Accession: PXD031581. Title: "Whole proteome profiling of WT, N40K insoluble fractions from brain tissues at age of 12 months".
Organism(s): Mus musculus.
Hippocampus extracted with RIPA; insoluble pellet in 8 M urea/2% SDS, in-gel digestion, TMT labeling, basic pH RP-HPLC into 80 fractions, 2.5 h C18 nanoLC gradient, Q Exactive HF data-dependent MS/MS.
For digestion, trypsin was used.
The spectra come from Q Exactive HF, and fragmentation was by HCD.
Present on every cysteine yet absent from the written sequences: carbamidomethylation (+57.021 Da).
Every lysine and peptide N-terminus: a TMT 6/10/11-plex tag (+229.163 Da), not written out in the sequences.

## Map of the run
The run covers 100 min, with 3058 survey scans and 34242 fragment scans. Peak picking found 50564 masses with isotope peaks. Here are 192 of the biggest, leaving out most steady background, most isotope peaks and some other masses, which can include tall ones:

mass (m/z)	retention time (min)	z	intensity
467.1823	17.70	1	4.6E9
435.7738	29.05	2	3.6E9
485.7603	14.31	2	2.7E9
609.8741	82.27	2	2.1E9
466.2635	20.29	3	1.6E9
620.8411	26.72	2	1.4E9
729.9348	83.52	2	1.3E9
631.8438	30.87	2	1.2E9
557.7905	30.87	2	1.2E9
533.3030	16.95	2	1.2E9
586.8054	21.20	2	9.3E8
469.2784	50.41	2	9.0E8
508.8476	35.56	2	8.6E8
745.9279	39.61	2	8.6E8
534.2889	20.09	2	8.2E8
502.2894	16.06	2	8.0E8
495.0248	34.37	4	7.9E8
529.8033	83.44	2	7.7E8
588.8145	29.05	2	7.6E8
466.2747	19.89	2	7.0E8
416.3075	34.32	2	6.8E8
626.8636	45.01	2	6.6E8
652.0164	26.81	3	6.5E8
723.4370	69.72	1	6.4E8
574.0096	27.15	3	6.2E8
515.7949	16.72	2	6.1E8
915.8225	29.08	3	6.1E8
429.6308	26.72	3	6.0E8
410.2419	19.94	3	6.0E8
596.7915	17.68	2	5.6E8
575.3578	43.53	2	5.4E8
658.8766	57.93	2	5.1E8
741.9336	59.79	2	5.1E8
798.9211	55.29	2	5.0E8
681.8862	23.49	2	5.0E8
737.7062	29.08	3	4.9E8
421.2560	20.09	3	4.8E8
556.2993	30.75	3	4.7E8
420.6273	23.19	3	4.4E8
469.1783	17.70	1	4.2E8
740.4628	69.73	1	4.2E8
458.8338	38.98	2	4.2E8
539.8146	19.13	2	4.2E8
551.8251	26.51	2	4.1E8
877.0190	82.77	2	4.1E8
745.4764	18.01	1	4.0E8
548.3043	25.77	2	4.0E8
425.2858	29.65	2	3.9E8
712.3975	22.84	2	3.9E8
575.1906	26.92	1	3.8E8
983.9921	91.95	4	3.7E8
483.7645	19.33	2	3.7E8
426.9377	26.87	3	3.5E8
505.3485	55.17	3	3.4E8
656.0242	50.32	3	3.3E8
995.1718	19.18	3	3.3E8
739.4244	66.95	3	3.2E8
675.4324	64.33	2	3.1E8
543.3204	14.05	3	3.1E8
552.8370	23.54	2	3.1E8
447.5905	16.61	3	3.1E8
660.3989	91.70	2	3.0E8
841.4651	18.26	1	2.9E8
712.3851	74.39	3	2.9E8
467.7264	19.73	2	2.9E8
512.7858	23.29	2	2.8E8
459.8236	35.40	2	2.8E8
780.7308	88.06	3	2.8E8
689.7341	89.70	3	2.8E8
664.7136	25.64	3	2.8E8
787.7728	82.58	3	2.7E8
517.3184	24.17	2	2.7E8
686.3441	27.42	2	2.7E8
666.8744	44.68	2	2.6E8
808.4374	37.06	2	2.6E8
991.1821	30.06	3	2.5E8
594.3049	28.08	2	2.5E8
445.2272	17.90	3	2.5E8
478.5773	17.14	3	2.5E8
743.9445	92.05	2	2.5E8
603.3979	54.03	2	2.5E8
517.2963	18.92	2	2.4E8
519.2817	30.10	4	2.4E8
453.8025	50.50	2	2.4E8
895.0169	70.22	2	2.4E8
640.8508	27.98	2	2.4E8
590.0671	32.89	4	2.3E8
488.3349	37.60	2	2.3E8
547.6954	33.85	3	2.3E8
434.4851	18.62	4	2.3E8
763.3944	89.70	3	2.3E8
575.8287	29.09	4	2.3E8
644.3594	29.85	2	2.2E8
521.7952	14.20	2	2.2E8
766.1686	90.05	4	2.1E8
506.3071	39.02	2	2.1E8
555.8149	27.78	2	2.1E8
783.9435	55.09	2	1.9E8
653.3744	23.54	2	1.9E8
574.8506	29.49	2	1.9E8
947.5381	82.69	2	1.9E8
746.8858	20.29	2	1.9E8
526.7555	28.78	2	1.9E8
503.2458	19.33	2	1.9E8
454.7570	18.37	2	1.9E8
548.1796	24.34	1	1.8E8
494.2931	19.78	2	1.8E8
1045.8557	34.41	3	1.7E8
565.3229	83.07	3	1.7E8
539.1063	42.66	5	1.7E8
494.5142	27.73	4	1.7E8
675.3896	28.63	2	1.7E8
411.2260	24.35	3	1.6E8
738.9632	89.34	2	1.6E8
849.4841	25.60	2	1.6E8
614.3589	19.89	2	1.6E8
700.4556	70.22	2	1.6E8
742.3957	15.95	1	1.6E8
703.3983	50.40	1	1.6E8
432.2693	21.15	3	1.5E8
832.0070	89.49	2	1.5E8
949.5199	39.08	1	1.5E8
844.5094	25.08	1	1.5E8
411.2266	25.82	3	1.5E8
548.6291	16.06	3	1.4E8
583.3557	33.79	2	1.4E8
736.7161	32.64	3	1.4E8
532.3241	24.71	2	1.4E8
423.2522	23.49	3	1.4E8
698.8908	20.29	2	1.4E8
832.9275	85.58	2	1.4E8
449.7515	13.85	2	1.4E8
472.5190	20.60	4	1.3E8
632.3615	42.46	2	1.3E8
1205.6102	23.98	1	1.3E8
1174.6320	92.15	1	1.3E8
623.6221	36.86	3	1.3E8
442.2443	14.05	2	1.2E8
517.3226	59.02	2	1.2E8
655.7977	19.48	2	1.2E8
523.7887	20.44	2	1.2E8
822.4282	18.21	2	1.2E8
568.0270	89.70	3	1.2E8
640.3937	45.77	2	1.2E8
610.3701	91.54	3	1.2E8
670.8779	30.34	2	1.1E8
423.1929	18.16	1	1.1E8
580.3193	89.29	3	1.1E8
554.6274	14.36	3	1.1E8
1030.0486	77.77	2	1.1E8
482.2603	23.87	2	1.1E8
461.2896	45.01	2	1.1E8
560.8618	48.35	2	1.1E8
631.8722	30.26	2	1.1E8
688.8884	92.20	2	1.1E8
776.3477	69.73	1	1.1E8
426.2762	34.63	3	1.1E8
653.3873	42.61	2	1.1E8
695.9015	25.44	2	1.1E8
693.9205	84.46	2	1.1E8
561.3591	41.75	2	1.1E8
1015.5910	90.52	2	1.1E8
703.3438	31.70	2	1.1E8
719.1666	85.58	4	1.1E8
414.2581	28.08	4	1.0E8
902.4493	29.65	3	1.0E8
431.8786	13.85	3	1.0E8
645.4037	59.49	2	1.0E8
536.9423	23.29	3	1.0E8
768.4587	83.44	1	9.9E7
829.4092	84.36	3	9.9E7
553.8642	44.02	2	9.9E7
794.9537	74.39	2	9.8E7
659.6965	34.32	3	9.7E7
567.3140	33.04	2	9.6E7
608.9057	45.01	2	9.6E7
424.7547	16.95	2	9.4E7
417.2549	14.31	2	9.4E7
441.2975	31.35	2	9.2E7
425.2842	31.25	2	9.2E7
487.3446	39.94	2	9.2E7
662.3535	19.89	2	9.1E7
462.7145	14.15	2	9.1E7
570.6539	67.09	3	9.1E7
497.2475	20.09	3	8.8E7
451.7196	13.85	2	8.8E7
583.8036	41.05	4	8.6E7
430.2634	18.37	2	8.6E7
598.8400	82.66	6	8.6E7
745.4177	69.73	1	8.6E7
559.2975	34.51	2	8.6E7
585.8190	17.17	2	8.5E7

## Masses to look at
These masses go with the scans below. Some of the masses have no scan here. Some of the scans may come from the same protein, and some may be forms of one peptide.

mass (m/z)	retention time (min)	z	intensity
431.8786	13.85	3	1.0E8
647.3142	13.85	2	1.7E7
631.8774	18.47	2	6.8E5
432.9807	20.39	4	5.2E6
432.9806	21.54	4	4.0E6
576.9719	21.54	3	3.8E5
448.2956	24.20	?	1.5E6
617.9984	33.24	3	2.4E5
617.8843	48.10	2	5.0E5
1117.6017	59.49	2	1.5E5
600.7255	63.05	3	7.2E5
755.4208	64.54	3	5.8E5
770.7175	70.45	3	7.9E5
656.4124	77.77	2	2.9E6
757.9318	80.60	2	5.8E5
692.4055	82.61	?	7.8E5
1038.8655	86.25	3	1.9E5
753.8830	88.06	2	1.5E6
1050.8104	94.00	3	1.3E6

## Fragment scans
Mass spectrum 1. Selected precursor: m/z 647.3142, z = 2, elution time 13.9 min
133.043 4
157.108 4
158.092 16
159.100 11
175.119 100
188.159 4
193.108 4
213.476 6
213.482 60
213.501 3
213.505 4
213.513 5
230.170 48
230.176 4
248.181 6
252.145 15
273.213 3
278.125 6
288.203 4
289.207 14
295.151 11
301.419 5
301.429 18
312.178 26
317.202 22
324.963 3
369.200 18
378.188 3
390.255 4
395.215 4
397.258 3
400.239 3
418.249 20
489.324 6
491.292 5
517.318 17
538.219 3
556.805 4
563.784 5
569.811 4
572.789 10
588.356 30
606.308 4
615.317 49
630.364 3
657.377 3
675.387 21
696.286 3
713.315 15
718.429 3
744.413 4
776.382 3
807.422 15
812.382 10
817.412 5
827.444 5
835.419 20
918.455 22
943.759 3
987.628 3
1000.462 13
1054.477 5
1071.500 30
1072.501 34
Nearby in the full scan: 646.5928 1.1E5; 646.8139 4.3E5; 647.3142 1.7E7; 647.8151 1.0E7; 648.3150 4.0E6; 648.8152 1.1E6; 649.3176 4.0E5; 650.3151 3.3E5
Marked peaks: 175.119 = y(1) +R, 312.178 = y(2) +H, 317.202 = b(1) +S, 418.249 = b(2) +T, 517.318 = b(3) +V, 588.356 = b(4) +A, 675.387 = b(5) +S, 835.419 = b(6) +C, 157.108 = y(1)-H2O, 158.092 = y(1)-NH3, 295.151 = y(2)-NH3, 395.215 = y(3)-CH4SO, 713.315 = y(6)-CH4SO, 812.382 = y(7)-CH4SO, 400.239 = b(2)-H2O, 657.377 = b(5)-H2O, 817.412 = b(6)-H2O, 918.455 = b(7)-CH4SO, 289.207 = a(1), 390.255 = a(2), 489.324 = a(3), 807.422 = a(6), 615.317 = precursor-CH4SO++, 133.043 = immonium C(cam), 230.170 = intact tag
Leading candidate: STVASCM[+15.9949]HR - 99%
Protein: Calcium/calmodulin-dependent protein kinase type II subunit alpha (Camk2a, P11798)

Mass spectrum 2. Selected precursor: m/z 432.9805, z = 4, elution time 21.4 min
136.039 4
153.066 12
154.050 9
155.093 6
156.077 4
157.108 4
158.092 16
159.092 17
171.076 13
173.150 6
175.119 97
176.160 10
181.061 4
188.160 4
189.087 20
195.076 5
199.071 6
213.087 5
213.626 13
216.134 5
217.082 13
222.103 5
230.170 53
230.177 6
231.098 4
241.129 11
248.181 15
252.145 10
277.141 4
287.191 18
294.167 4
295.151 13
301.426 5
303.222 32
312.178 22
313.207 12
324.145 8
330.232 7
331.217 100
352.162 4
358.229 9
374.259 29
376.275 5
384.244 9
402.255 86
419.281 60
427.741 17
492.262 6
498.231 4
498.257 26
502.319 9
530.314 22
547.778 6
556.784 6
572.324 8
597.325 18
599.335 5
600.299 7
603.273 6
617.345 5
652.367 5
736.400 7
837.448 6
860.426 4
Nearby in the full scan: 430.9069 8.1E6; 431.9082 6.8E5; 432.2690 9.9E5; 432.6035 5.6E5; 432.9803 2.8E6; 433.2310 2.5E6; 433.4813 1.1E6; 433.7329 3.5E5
Marked peaks: 175.119 = y(1) +R, 312.178 = y(2) +H, 498.257 = y(3) +W, 597.325 = y(4) +V, 427.741 = y(6)++ +TR, 492.262 = y(7)++ +E, 556.784 = y(8)++ +E, 600.299 = y(9)++ +S, 331.217 = b(1) +T, 402.255 = b(2) +A, 530.314 = b(3) +Q, 617.345 = b(4) +S, 157.108 = y(1)-H2O, 158.092 = y(1)-NH3, 294.167 = y(2)-H2O, 295.151 = y(2)-NH3, 736.400 = y(5)-NH3, 837.448 = y(6)-NH3, 547.778 = y(8)-H2O++, 384.244 = b(2)-H2O, 599.335 = b(4)-H2O, 303.222 = a(1), 374.259 = a(2), 502.319 = a(3), 189.087 = int SE-CO, 199.071 = int SE-H2O, 213.087 = int ET-H2O, 217.082 = int SE, 231.098 = int ET, 324.145 = int WH, 159.092 = immonium W, 230.170 = intact tag
Leading candidate: TAQSEETRVWHR - 99%
Protein: Calcium/calmodulin-dependent protein kinase type II subunit alpha (Camk2a, P11798)

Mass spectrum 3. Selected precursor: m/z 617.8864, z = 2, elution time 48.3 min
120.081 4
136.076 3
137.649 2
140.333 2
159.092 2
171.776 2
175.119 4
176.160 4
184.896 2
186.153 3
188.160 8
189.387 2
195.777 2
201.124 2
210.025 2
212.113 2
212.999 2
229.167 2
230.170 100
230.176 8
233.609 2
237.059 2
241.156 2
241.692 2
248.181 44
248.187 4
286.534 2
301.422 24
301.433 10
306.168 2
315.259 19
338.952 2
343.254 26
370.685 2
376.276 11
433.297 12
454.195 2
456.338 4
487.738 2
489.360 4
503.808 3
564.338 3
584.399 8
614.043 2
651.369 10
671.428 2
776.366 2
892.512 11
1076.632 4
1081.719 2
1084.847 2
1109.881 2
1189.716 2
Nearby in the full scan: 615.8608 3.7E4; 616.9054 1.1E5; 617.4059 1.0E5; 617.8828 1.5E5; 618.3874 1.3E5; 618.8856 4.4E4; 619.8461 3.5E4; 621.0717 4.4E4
Marked peaks: 376.276 = y(1) +K, 433.297 = y(2) +G, 564.338 = y(3) +M, 651.369 = y(4) +S, 892.512 = y(6) +IQ, 343.254 = b(1) +I, 456.338 = b(2) +I, 584.399 = b(3) +Q, 671.428 = b(4) +S, 315.259 = a(1), 230.170 = intact tag
Leading candidate: IIQSMGK - 99%
Protein: Immunity-related GTPase family M protein 1 (Irgm1, Q60766)

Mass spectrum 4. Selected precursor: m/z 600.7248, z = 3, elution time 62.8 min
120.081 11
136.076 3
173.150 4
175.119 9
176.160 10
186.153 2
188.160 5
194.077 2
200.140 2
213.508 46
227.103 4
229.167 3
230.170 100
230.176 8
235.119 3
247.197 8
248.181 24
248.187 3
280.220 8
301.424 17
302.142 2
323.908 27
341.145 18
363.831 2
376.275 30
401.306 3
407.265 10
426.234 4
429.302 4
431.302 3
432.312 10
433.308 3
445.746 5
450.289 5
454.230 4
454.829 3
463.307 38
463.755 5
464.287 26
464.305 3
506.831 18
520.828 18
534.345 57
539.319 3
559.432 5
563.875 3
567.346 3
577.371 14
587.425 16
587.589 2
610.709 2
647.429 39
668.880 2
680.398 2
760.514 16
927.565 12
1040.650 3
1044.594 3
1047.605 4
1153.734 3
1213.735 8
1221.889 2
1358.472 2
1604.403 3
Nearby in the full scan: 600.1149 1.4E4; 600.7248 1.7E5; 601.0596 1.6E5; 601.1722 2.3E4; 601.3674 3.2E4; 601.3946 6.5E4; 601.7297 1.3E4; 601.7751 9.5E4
Marked peaks: 376.275 = y(1) +K, 463.307 = y(2) +S, 534.345 = y(3) +A, 647.429 = y(4) +L, 760.514 = y(5) +L, 1213.735 = y(9), 587.425 = b(1) +K, 407.265 = b(3)++ +PE, 927.565 = b(4) +N, 464.287 = b(4)++, 1040.650 = b(5) +L, 520.828 = b(5)++, 1153.734 = b(6) +L, 577.371 = b(6)++, 559.432 = a(1), 227.103 = int PE, 341.145 = int PEN, 454.230 = int PENL, 680.398 = int PENLLL, 230.170 = intact tag
Leading candidate: KPENLLLASK - 99%
Protein: Calcium/calmodulin-dependent protein kinase type II subunit alpha (Camk2a, P11798) (or a close relative)

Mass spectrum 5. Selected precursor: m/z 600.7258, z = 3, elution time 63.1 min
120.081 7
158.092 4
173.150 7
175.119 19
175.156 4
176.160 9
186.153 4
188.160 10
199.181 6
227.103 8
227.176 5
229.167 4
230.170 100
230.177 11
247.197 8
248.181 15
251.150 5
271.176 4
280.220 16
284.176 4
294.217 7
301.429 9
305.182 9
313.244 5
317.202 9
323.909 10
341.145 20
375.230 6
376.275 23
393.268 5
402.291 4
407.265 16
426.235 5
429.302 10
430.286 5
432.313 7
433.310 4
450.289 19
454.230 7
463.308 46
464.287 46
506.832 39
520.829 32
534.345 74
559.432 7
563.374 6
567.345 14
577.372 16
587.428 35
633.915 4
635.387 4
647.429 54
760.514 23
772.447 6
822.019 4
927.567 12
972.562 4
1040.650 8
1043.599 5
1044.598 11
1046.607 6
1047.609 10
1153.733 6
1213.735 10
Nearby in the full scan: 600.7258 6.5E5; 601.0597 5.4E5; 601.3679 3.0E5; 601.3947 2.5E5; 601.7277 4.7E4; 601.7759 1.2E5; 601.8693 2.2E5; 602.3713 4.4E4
The same precursor as scan 4 and at about the same time. Recurring here: that scan's b(6), b(6)++, y(1), y(2), y(3), y(4), y(5) and y(9).
Marked peaks: 376.275 = y(1) +K, 463.308 = y(2) +S, 534.345 = y(3) +A, 647.429 = y(4) +L, 760.514 = y(5) +L, 1213.735 = y(9), 587.428 = b(1) +K, 294.217 = b(1)++, 407.265 = b(3)++ +PE, 927.567 = b(4) +N, 464.287 = b(4)++, 1040.650 = b(5) +L, 520.829 = b(5)++, 1153.733 = b(6) +L, 577.372 = b(6)++, 633.915 = b(7)++ +L, 559.432 = a(1), 199.181 = int LL-CO, 227.103 = int PE, 227.176 = int LL, 341.145 = int PEN, 454.230 = int PENL, 230.170 = intact tag
Leading candidate: KPENLLLASK - 99%
Protein: Calcium/calmodulin-dependent protein kinase type II subunit alpha (Camk2a, P11798) (or a close relative)

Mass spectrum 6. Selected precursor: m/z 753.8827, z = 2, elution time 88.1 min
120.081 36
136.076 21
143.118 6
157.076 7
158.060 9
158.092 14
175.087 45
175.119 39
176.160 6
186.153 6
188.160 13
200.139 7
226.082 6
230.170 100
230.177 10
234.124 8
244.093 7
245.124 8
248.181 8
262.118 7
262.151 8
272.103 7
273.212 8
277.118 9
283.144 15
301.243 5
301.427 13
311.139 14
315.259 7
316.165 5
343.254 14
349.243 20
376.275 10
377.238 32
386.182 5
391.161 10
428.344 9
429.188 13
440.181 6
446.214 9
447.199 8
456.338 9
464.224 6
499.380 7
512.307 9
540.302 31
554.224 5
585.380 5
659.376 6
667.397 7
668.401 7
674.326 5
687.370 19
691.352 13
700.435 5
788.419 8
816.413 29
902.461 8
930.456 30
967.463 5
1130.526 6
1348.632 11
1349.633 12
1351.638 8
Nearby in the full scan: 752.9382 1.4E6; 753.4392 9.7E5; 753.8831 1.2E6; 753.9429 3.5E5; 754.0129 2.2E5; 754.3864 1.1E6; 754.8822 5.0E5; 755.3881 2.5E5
Marked peaks: 175.119 = y(1) +R, 262.151 = y(2) +S, 464.224 = y(3) +W[+15.9949], 691.352 = y(5) +NL, 967.463 = y(7) +FE, 1130.526 = y(8) +Y, 377.238 = b(1) +F, 540.302 = b(2) +Y, 687.370 = b(3) +F, 816.413 = b(4) +E, 930.456 = b(5) +N, 158.092 = y(1)-NH3, 245.124 = y(2)-NH3, 446.214 = y(3)-H2O, 447.199 = y(3)-NH3, 674.326 = y(5)-NH3, 349.243 = a(1), 512.307 = a(2), 659.376 = a(3), 788.419 = a(4), 902.461 = a(5), 226.082 = int EN-H2O, 244.093 = int EN, 277.118 = int FE, 283.144 = int YF-CO, 311.139 = int YF, 316.165 = int LW[+15.9949], 391.161 = int FEN, 440.181 = int YFE, 554.224 = int YFEN, 120.081 = immonium F, 136.076 = immonium Y, 230.170 = intact tag
Leading candidate: FYFENLW[+15.9949]SR - 90%
Protein: Calcium/calmodulin-dependent protein kinase type II subunit alpha (Camk2a, P11798)

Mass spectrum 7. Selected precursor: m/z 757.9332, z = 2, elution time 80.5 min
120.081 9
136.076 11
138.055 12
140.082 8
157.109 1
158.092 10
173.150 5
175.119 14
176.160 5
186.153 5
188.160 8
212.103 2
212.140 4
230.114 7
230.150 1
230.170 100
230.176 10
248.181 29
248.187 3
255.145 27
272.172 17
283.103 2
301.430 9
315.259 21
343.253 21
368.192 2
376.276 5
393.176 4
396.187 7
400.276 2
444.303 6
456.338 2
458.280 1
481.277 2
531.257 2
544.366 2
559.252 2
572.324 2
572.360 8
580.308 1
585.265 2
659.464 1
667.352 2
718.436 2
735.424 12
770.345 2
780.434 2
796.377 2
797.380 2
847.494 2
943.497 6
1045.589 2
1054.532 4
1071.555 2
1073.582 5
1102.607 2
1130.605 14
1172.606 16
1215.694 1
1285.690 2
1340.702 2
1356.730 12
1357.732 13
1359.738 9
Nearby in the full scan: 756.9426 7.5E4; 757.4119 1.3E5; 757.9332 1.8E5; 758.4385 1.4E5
Marked peaks: 175.119 = y(1) +R, 272.172 = y(2) +P, 667.352 = y(7), 780.434 = y(8) +L, 943.497 = y(9) +Y, 1071.555 = y(10) +Q, 1172.606 = y(11) +T, 343.253 = b(1) +I, 444.303 = b(2) +T, 572.360 = b(3) +Q, 735.424 = b(4) +Y, 1073.582 = b(8), 1130.605 = b(9) +G, 157.109 = y(1)-H2O, 158.092 = y(1)-NH3, 255.145 = y(2)-NH3, 1054.532 = y(10)-NH3, 315.259 = a(1), 544.366 = a(3), 1045.589 = a(8), 1102.607 = a(9), 212.103 = int TQ-H2O, 230.114 = int TQ, 283.103 = int D[-18.0106]AGG, 393.176 = int TQY, 136.076 = immonium Y, 230.170 = intact tag
Leading candidate: ITQYLD[-18.0106]AGGIPR - 85%
Protein: Calcium/calmodulin-dependent protein kinase type II subunit alpha (Camk2a, P11798)

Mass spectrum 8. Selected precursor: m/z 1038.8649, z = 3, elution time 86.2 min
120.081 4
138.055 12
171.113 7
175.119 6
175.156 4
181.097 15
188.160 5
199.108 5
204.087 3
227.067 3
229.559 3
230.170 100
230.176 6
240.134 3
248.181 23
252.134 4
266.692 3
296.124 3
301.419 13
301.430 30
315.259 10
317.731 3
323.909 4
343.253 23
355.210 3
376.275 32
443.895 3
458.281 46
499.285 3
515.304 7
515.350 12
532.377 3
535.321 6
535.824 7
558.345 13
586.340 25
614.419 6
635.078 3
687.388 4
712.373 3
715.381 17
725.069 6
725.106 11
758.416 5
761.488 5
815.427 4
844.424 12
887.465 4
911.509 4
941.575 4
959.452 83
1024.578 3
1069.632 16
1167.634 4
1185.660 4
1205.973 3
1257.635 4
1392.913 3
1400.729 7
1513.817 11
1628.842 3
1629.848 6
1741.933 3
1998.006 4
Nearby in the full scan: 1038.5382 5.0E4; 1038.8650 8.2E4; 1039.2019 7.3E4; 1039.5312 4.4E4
Marked peaks: 376.275 = y(1) +K, 532.377 = y(2) +R, 266.692 = y(2)++, 941.575 = y(5) +YFV, 1069.632 = y(6) +Q, 535.321 = y(6)++, 1400.729 = y(9) +SED, 1513.817 = y(10) +L, 1628.842 = y(11) +D, 1741.933 = y(12) +L, 343.253 = b(1) +I, 458.281 = b(2) +D, 515.304 = b(3) +G, 586.340 = b(4) +A, 715.381 = b(5) +E, 844.424 = b(6) +E, 959.452 = b(7) +D, 515.350 = y(2)-NH3, 614.419 = y(3)-NH3, 761.488 = y(4)-NH3, 1167.634 = y(7)-NH3, 315.259 = a(1), 558.345 = a(4), 687.388 = a(5), 171.113 = int PT-CO, 181.097 = int PT-H2O, 199.108 = int PT, 120.081 = immonium F, 230.170 = intact tag, 535.824 = y(6)++ isotope, 1629.848 = y(11) isotope
Leading candidate: IDGAEEDPTAGSLDLSEDQYFVRK at M+1 - 99%
Protein: GRB2-associated and regulator of MAPK protein (Garem1, Q3UFT3)

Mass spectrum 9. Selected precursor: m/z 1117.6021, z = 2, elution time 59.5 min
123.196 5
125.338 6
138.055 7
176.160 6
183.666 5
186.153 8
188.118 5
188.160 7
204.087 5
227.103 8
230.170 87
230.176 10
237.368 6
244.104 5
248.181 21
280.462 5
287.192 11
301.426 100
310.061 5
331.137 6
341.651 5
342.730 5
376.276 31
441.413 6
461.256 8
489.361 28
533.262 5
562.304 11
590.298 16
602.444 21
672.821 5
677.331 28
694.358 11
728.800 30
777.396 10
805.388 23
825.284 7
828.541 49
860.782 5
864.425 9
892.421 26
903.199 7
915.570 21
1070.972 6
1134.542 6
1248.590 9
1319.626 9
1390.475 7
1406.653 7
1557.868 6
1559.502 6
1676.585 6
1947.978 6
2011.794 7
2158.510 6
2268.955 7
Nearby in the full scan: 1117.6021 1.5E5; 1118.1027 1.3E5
Marked peaks: 376.276 = y(1) +K, 489.361 = y(2) +L, 602.444 = y(3) +I, 828.541 = y(5) +PE, 915.570 = y(6) +S, 1557.868 = y(12), 287.192 = b(1) +G, 461.256 = b(3) +SS, 590.298 = b(4) +E, 677.331 = b(5) +S, 805.388 = b(6) +Q, 892.421 = b(7) +S, 1134.542 = b(9) +LE, 1248.590 = b(10) +N, 1319.626 = b(11) +A, 1406.653 = b(12) +S, 562.304 = a(4), 777.396 = a(6), 864.425 = a(7), 230.170 = intact tag
Leading candidate: GSSESQSLENASPEILK - 99%
Protein: Remodeling and spacing factor 1 (Rsf1, E9PWW9)

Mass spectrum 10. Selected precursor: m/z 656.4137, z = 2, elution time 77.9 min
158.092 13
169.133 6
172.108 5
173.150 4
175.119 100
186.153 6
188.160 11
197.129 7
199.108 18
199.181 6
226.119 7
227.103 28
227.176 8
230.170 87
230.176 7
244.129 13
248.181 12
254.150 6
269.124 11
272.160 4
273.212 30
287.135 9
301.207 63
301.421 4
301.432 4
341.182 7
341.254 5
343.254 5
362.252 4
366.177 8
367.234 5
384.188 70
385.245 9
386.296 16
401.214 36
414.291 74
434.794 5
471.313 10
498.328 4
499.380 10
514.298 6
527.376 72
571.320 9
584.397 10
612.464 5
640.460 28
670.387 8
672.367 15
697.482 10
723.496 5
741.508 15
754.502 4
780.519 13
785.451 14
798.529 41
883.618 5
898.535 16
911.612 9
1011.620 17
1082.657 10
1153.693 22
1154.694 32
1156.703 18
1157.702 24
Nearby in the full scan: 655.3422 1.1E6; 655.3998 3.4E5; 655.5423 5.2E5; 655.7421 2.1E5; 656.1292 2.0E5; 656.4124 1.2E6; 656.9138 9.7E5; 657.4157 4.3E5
Marked peaks: 175.119 = y(1) +R, 401.214 = y(3) +PE, 514.298 = y(4) +I, 571.320 = y(5) +G, 672.367 = y(6) +T, 785.451 = y(7) +I, 898.535 = y(8) +L, 1011.620 = y(9) +L, 301.207 = b(1) +A, 414.291 = b(2) +L, 527.376 = b(3) +L, 640.460 = b(4) +I, 741.508 = b(5) +T, 798.529 = b(6) +G, 911.612 = b(7) +I, 158.092 = y(1)-NH3, 287.135 = y(2)-NH3, 384.188 = y(3)-NH3, 723.496 = b(5)-H2O, 780.519 = b(6)-H2O, 273.212 = a(1), 386.296 = a(2), 499.380 = a(3), 612.464 = a(4), 883.618 = a(7), 199.108 = int PE-CO, 199.181 = int LL-CO, 227.103 = int PE, 227.176 = int LL, 254.150 = int ITG-H2O, 272.160 = int ITG, 385.245 = int LITG, 230.170 = intact tag
Leading candidate: ALLITGIPER - 99%
Protein: PNMA family member 8B (Pnma8b, G3X9N3)

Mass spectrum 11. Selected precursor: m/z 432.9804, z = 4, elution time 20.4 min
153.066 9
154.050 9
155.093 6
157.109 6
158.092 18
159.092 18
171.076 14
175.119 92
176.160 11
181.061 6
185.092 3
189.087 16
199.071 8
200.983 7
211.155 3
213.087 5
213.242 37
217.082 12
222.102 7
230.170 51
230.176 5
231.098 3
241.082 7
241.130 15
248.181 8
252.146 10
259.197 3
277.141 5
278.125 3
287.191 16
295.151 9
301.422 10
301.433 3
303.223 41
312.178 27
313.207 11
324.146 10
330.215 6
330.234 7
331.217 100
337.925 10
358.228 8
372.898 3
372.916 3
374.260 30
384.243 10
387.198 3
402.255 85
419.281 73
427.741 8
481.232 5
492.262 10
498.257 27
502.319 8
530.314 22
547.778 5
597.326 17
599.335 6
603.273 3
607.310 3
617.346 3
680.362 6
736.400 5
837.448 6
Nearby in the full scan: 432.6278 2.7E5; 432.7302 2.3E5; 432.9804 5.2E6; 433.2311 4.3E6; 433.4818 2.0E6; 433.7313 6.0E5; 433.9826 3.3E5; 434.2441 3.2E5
Same precursor as scan 2. The peaks in common include that scan's b(3), b(4), y(1), y(2), y(3), y(4), y(6)++ and y(7)++.
Marked peaks: 175.119 = y(1) +R, 312.178 = y(2) +H, 498.257 = y(3) +W, 597.326 = y(4) +V, 427.741 = y(6)++ +TR, 492.262 = y(7)++ +E, 331.217 = b(1) +T, 402.255 = b(2) +A, 530.314 = b(3) +Q, 617.346 = b(4) +S, 157.109 = y(1)-H2O, 158.092 = y(1)-NH3, 295.151 = y(2)-NH3, 481.232 = y(3)-NH3, 736.400 = y(5)-NH3, 837.448 = y(6)-NH3, 547.778 = y(8)-H2O++, 384.243 = b(2)-H2O, 599.335 = b(4)-H2O, 303.223 = a(1), 374.260 = a(2), 502.319 = a(3), 189.087 = int SE-CO, 199.071 = int SE-H2O, 213.087 = int ET-H2O, 217.082 = int SE, 231.098 = int ET, 324.146 = int WH, 387.198 = int ETR, 159.092 = immonium W, 230.170 = intact tag
Leading candidate: TAQSEETRVWHR - 99%
Protein: Calcium/calmodulin-dependent protein kinase type II subunit alpha (Camk2a, P11798)

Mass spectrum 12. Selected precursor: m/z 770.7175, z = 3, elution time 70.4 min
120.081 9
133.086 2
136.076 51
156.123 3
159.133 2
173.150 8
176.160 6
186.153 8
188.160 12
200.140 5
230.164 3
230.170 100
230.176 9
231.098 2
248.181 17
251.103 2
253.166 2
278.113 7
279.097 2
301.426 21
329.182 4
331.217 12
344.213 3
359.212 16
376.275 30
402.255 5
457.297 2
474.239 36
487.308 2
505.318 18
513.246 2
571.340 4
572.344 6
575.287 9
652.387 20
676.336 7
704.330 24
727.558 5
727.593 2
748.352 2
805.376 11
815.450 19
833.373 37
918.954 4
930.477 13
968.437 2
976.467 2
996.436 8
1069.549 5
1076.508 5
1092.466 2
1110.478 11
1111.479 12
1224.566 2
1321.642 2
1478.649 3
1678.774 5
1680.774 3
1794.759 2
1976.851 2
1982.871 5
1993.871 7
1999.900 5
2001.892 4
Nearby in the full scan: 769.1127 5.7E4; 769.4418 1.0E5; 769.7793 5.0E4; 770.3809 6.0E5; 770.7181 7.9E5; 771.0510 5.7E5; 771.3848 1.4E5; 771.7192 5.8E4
Marked peaks: 376.275 = y(1) +K, 505.318 = y(2) +E, 253.166 = y(2)++, 652.387 = y(3) +F, 815.450 = y(4) +Y, 930.477 = y(5) +D, 359.212 = b(1) +E, 474.239 = b(2) +D, 575.287 = b(3) +T, 704.330 = b(4) +E, 833.373 = b(5) +E, 996.436 = b(6) +Y, 1110.478 = b(7) +N, 487.308 = y(2)-H2O, 1069.549 = y(6)-NH3, 1092.466 = b(7)-H2O, 331.217 = a(1), 676.336 = a(4), 805.376 = a(5), 968.437 = a(6), 231.098 = int TE, 251.103 = int DY-CO, 278.113 = int YN, 279.097 = int DY, 120.081 = immonium F, 136.076 = immonium Y, 230.170 = intact tag, 1111.479 = b(7) isotope
Leading candidate: EDTEEYNLRDYFEK at M+1 - 60% / EDTEEYNLR[+0.9840]DYFEK - 15% / EDTEEYN[+0.9840]LRDYFEK - 10%
Protein: Heterogeneous nuclear ribonucleoprotein A3 (Hnrnpa3, Q8BG05)

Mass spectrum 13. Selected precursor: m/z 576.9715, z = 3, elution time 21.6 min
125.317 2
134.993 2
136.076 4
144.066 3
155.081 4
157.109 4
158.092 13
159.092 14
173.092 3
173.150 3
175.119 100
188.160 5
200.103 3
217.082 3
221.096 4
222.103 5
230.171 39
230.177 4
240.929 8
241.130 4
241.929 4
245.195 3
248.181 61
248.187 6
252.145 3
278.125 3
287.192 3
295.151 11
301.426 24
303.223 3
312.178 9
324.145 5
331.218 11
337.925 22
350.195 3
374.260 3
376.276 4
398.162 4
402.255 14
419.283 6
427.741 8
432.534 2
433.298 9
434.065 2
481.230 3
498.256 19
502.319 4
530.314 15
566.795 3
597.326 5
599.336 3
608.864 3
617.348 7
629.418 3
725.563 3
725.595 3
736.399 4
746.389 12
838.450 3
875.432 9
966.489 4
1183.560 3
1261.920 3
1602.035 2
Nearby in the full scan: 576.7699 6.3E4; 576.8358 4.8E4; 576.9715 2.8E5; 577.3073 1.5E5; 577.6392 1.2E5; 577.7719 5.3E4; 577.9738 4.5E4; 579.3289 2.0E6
Same neutral mass as scan 11, in a different charge state. Shared peaks include that scan's b(2), b(3), b(4), y(1), y(2), y(3), y(4) and y(6)++.
Marked peaks: 175.119 = y(1) +R, 312.178 = y(2) +H, 498.256 = y(3) +W, 597.326 = y(4) +V, 427.741 = y(6)++ +TR, 331.218 = b(1) +T, 402.255 = b(2) +A, 530.314 = b(3) +Q, 617.348 = b(4) +S, 746.389 = b(5) +E, 875.432 = b(6) +E, 566.795 = b(8)++ +TR, 157.109 = y(1)-H2O, 158.092 = y(1)-NH3, 295.151 = y(2)-NH3, 481.230 = y(3)-NH3, 736.399 = y(5)-NH3, 966.489 = y(7)-NH3, 599.336 = b(4)-H2O, 303.223 = a(1), 374.260 = a(2), 502.319 = a(3), 200.103 = int AQ, 217.082 = int SE, 324.145 = int WH, 159.092 = immonium W, 230.171 = intact tag
Leading candidate: TAQSEETRVWHR - 99%
Protein: Calcium/calmodulin-dependent protein kinase type II subunit alpha (Camk2a, P11798)

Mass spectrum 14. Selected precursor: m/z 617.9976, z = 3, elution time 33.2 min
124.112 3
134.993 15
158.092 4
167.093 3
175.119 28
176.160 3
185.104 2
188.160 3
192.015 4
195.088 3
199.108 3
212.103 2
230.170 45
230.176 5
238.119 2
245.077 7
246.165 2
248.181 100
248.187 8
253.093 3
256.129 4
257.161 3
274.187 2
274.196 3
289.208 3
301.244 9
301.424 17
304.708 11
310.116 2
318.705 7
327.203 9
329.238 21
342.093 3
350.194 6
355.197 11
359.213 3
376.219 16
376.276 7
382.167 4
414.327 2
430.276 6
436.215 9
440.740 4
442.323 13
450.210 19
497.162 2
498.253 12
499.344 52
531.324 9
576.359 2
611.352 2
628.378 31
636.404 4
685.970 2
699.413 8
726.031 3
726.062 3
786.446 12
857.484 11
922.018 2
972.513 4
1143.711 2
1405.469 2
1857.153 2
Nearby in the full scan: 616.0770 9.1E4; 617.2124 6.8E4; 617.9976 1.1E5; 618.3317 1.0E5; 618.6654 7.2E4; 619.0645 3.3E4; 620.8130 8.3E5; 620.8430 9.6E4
Marked peaks: 175.119 = y(1) +R, 274.187 = y(2) +V, 430.276 = y(4) +GV, 531.324 = y(5) +T, 628.378 = y(6) +P, 699.413 = y(7) +A, 786.446 = y(8) +S, 857.484 = y(9) +A, 972.513 = y(10) +D, 329.238 = b(1) +V, 442.323 = b(2) +I, 499.344 = b(3) +G, 636.404 = b(4) +H, 318.705 = b(4)++, 376.219 = b(5)++ +D, 440.740 = b(6)++ +E, 498.253 = b(7)++ +D, 158.092 = y(1)-NH3, 257.161 = y(2)-NH3, 611.352 = y(6)-NH3, 301.244 = a(1), 414.327 = a(2), 167.093 = int GH-CO, 195.088 = int GH, 199.108 = int PT, 238.119 = int SAP-H2O, 245.077 = int DE, 253.093 = int HD, 256.129 = int SAP, 310.116 = int GHD, 355.197 = int PTGV, 497.162 = int HDED, 230.170 = intact tag
Leading candidate: VIGHDEDASAPTGVVR - 99%
Protein: Immunity-related GTPase family M protein 1 (Irgm1, Q60766)

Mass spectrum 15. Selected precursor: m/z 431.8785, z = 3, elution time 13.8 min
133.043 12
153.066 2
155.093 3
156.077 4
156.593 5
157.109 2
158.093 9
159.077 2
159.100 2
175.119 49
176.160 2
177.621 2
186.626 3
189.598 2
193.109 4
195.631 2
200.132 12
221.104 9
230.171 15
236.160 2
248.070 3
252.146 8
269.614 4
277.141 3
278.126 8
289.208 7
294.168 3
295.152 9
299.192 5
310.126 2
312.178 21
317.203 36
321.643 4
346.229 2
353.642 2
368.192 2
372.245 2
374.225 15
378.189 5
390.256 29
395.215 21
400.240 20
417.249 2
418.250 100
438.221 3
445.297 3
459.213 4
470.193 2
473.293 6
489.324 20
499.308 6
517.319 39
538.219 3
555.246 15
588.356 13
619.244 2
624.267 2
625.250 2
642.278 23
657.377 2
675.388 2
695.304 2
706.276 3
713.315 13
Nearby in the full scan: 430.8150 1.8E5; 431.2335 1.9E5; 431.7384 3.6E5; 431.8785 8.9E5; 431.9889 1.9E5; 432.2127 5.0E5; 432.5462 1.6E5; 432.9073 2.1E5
Same neutral mass as scan 1, at another charge and at about the same time. Shared peaks include that scan's b(1), b(2), b(3), b(4), b(5), y(1) and y(2).
Marked peaks: 175.119 = y(1) +R, 312.178 = y(2) +H, 156.593 = y(2)++, 459.213 = y(3) +M[+15.9949], 619.244 = y(4) +C, 310.126 = y(4)++, 706.276 = y(5) +S, 353.642 = y(5)++, 317.203 = b(1) +S, 418.250 = b(2) +T, 517.319 = b(3) +V, 588.356 = b(4) +A, 675.388 = b(5) +S, 157.109 = y(1)-H2O, 158.093 = y(1)-NH3, 294.168 = y(2)-H2O, 295.152 = y(2)-NH3, 395.215 = y(3)-CH4SO, 555.246 = y(4)-CH4SO, 278.126 = y(4)-CH4SO++, 642.278 = y(5)-CH4SO, 321.643 = y(5)-CH4SO++, 713.315 = y(6)-CH4SO, 400.240 = b(2)-H2O, 499.308 = b(3)-H2O, 657.377 = b(5)-H2O, 289.208 = a(1), 390.256 = a(2), 489.324 = a(3), 159.077 = int AS, 248.070 = int SC, 133.043 = immonium C(cam), 230.171 = intact tag
Leading candidate: STVASCM[+15.9949]HR - 99%
Protein: Calcium/calmodulin-dependent protein kinase type II subunit alpha (Camk2a, P11798)

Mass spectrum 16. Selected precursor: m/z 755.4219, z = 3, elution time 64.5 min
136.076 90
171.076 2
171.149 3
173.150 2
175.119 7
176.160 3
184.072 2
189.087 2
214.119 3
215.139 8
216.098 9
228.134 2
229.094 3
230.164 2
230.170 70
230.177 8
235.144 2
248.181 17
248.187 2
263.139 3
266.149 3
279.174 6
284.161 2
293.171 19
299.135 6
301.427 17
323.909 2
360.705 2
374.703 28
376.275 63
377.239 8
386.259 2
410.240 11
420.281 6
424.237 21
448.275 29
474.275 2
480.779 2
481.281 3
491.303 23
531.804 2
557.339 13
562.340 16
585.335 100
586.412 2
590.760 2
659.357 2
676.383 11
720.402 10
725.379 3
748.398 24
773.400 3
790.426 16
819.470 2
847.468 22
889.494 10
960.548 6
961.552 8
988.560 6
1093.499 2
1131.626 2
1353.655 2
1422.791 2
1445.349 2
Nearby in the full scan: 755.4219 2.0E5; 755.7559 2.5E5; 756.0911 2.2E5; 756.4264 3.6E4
Marked peaks: 376.275 = y(1) +K, 491.303 = y(2) +D, 562.340 = y(3) +A, 676.383 = y(4) +N, 790.426 = y(5) +N, 889.494 = y(6) +V, 988.560 = y(7) +V, 377.239 = b(1) +F, 448.275 = b(2) +A, 585.335 = b(3) +H, 293.171 = b(3)++, 748.398 = b(4) +Y, 374.703 = b(4)++, 847.468 = b(5) +V, 424.237 = b(5)++, 960.548 = b(6) +I, 480.779 = b(6)++, 474.275 = y(2)-NH3, 659.357 = y(4)-NH3, 773.400 = y(5)-NH3, 420.281 = a(2), 557.339 = a(3), 720.402 = a(4), 819.470 = a(5), 171.076 = int TS-H2O, 189.087 = int TS, 214.119 = int VN, 215.139 = int IT, 216.098 = int SQ, 228.134 = int QV, 229.094 = int NN, 235.144 = int YV-CO, 263.139 = int YV, 136.076 = immonium Y, 230.170 = intact tag
Leading candidate: FAHYVITSQVVNNADK - 99%
Protein: Inter-alpha-trypsin inhibitor heavy chain H1 (Itih1, Q61702)

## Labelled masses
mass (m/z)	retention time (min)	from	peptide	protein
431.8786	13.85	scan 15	STVASCM[+15.9949]HR	Camk2a
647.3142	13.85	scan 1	STVASCM[+15.9949]HR	Camk2a
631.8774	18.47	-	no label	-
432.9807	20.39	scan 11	TAQSEETRVWHR	Camk2a
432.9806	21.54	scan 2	TAQSEETRVWHR	Camk2a
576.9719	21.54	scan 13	TAQSEETRVWHR	Camk2a
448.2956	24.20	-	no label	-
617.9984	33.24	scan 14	VIGHDEDASAPTGVVR	Irgm1
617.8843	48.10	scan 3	IIQSMGK	Irgm1
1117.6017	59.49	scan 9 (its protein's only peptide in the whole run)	GSSESQSLENASPEILK	Rsf1 (rests on one peptide)
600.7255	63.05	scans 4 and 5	KPENLLLASK	Camk2a (or a close relative)
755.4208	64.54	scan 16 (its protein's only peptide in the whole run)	FAHYVITSQVVNNADK	Itih1 (rests on one peptide)
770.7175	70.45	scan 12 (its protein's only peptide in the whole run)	EDTEEYNLRDYFEK at M+1 (modification uncertain)	Hnrnpa3 (rests on one peptide)
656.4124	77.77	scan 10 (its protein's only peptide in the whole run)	ALLITGIPER	Pnma8b (rests on one peptide)
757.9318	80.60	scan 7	ITQYLD[-18.0106]AGGIPR	Camk2a
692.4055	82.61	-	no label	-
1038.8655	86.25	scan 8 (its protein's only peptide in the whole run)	IDGAEEDPTAGSLDLSEDQYFVRK at M+1	Garem1 (rests on one peptide)
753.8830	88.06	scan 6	FYFENLW[+15.9949]SR	Camk2a
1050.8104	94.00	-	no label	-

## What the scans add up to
- Scans 1, 2, 4, 5, 6, 7, 11, 13 and 15: 5 peptides of Calcium/calmodulin-dependent protein kinase type II subunit alpha (Camk2a, P11798). These scans cover residues 137-146, 275-283, 397-405 and 434-457 of its 478 residues. 1 of the peptides could also come from a close relative.
- Scans 3 and 14: 2 peptides of Immunity-related GTPase family M protein 1 (Irgm1, Q60766). These scans cover residues 98-113 and 177-183 of its 409 residues.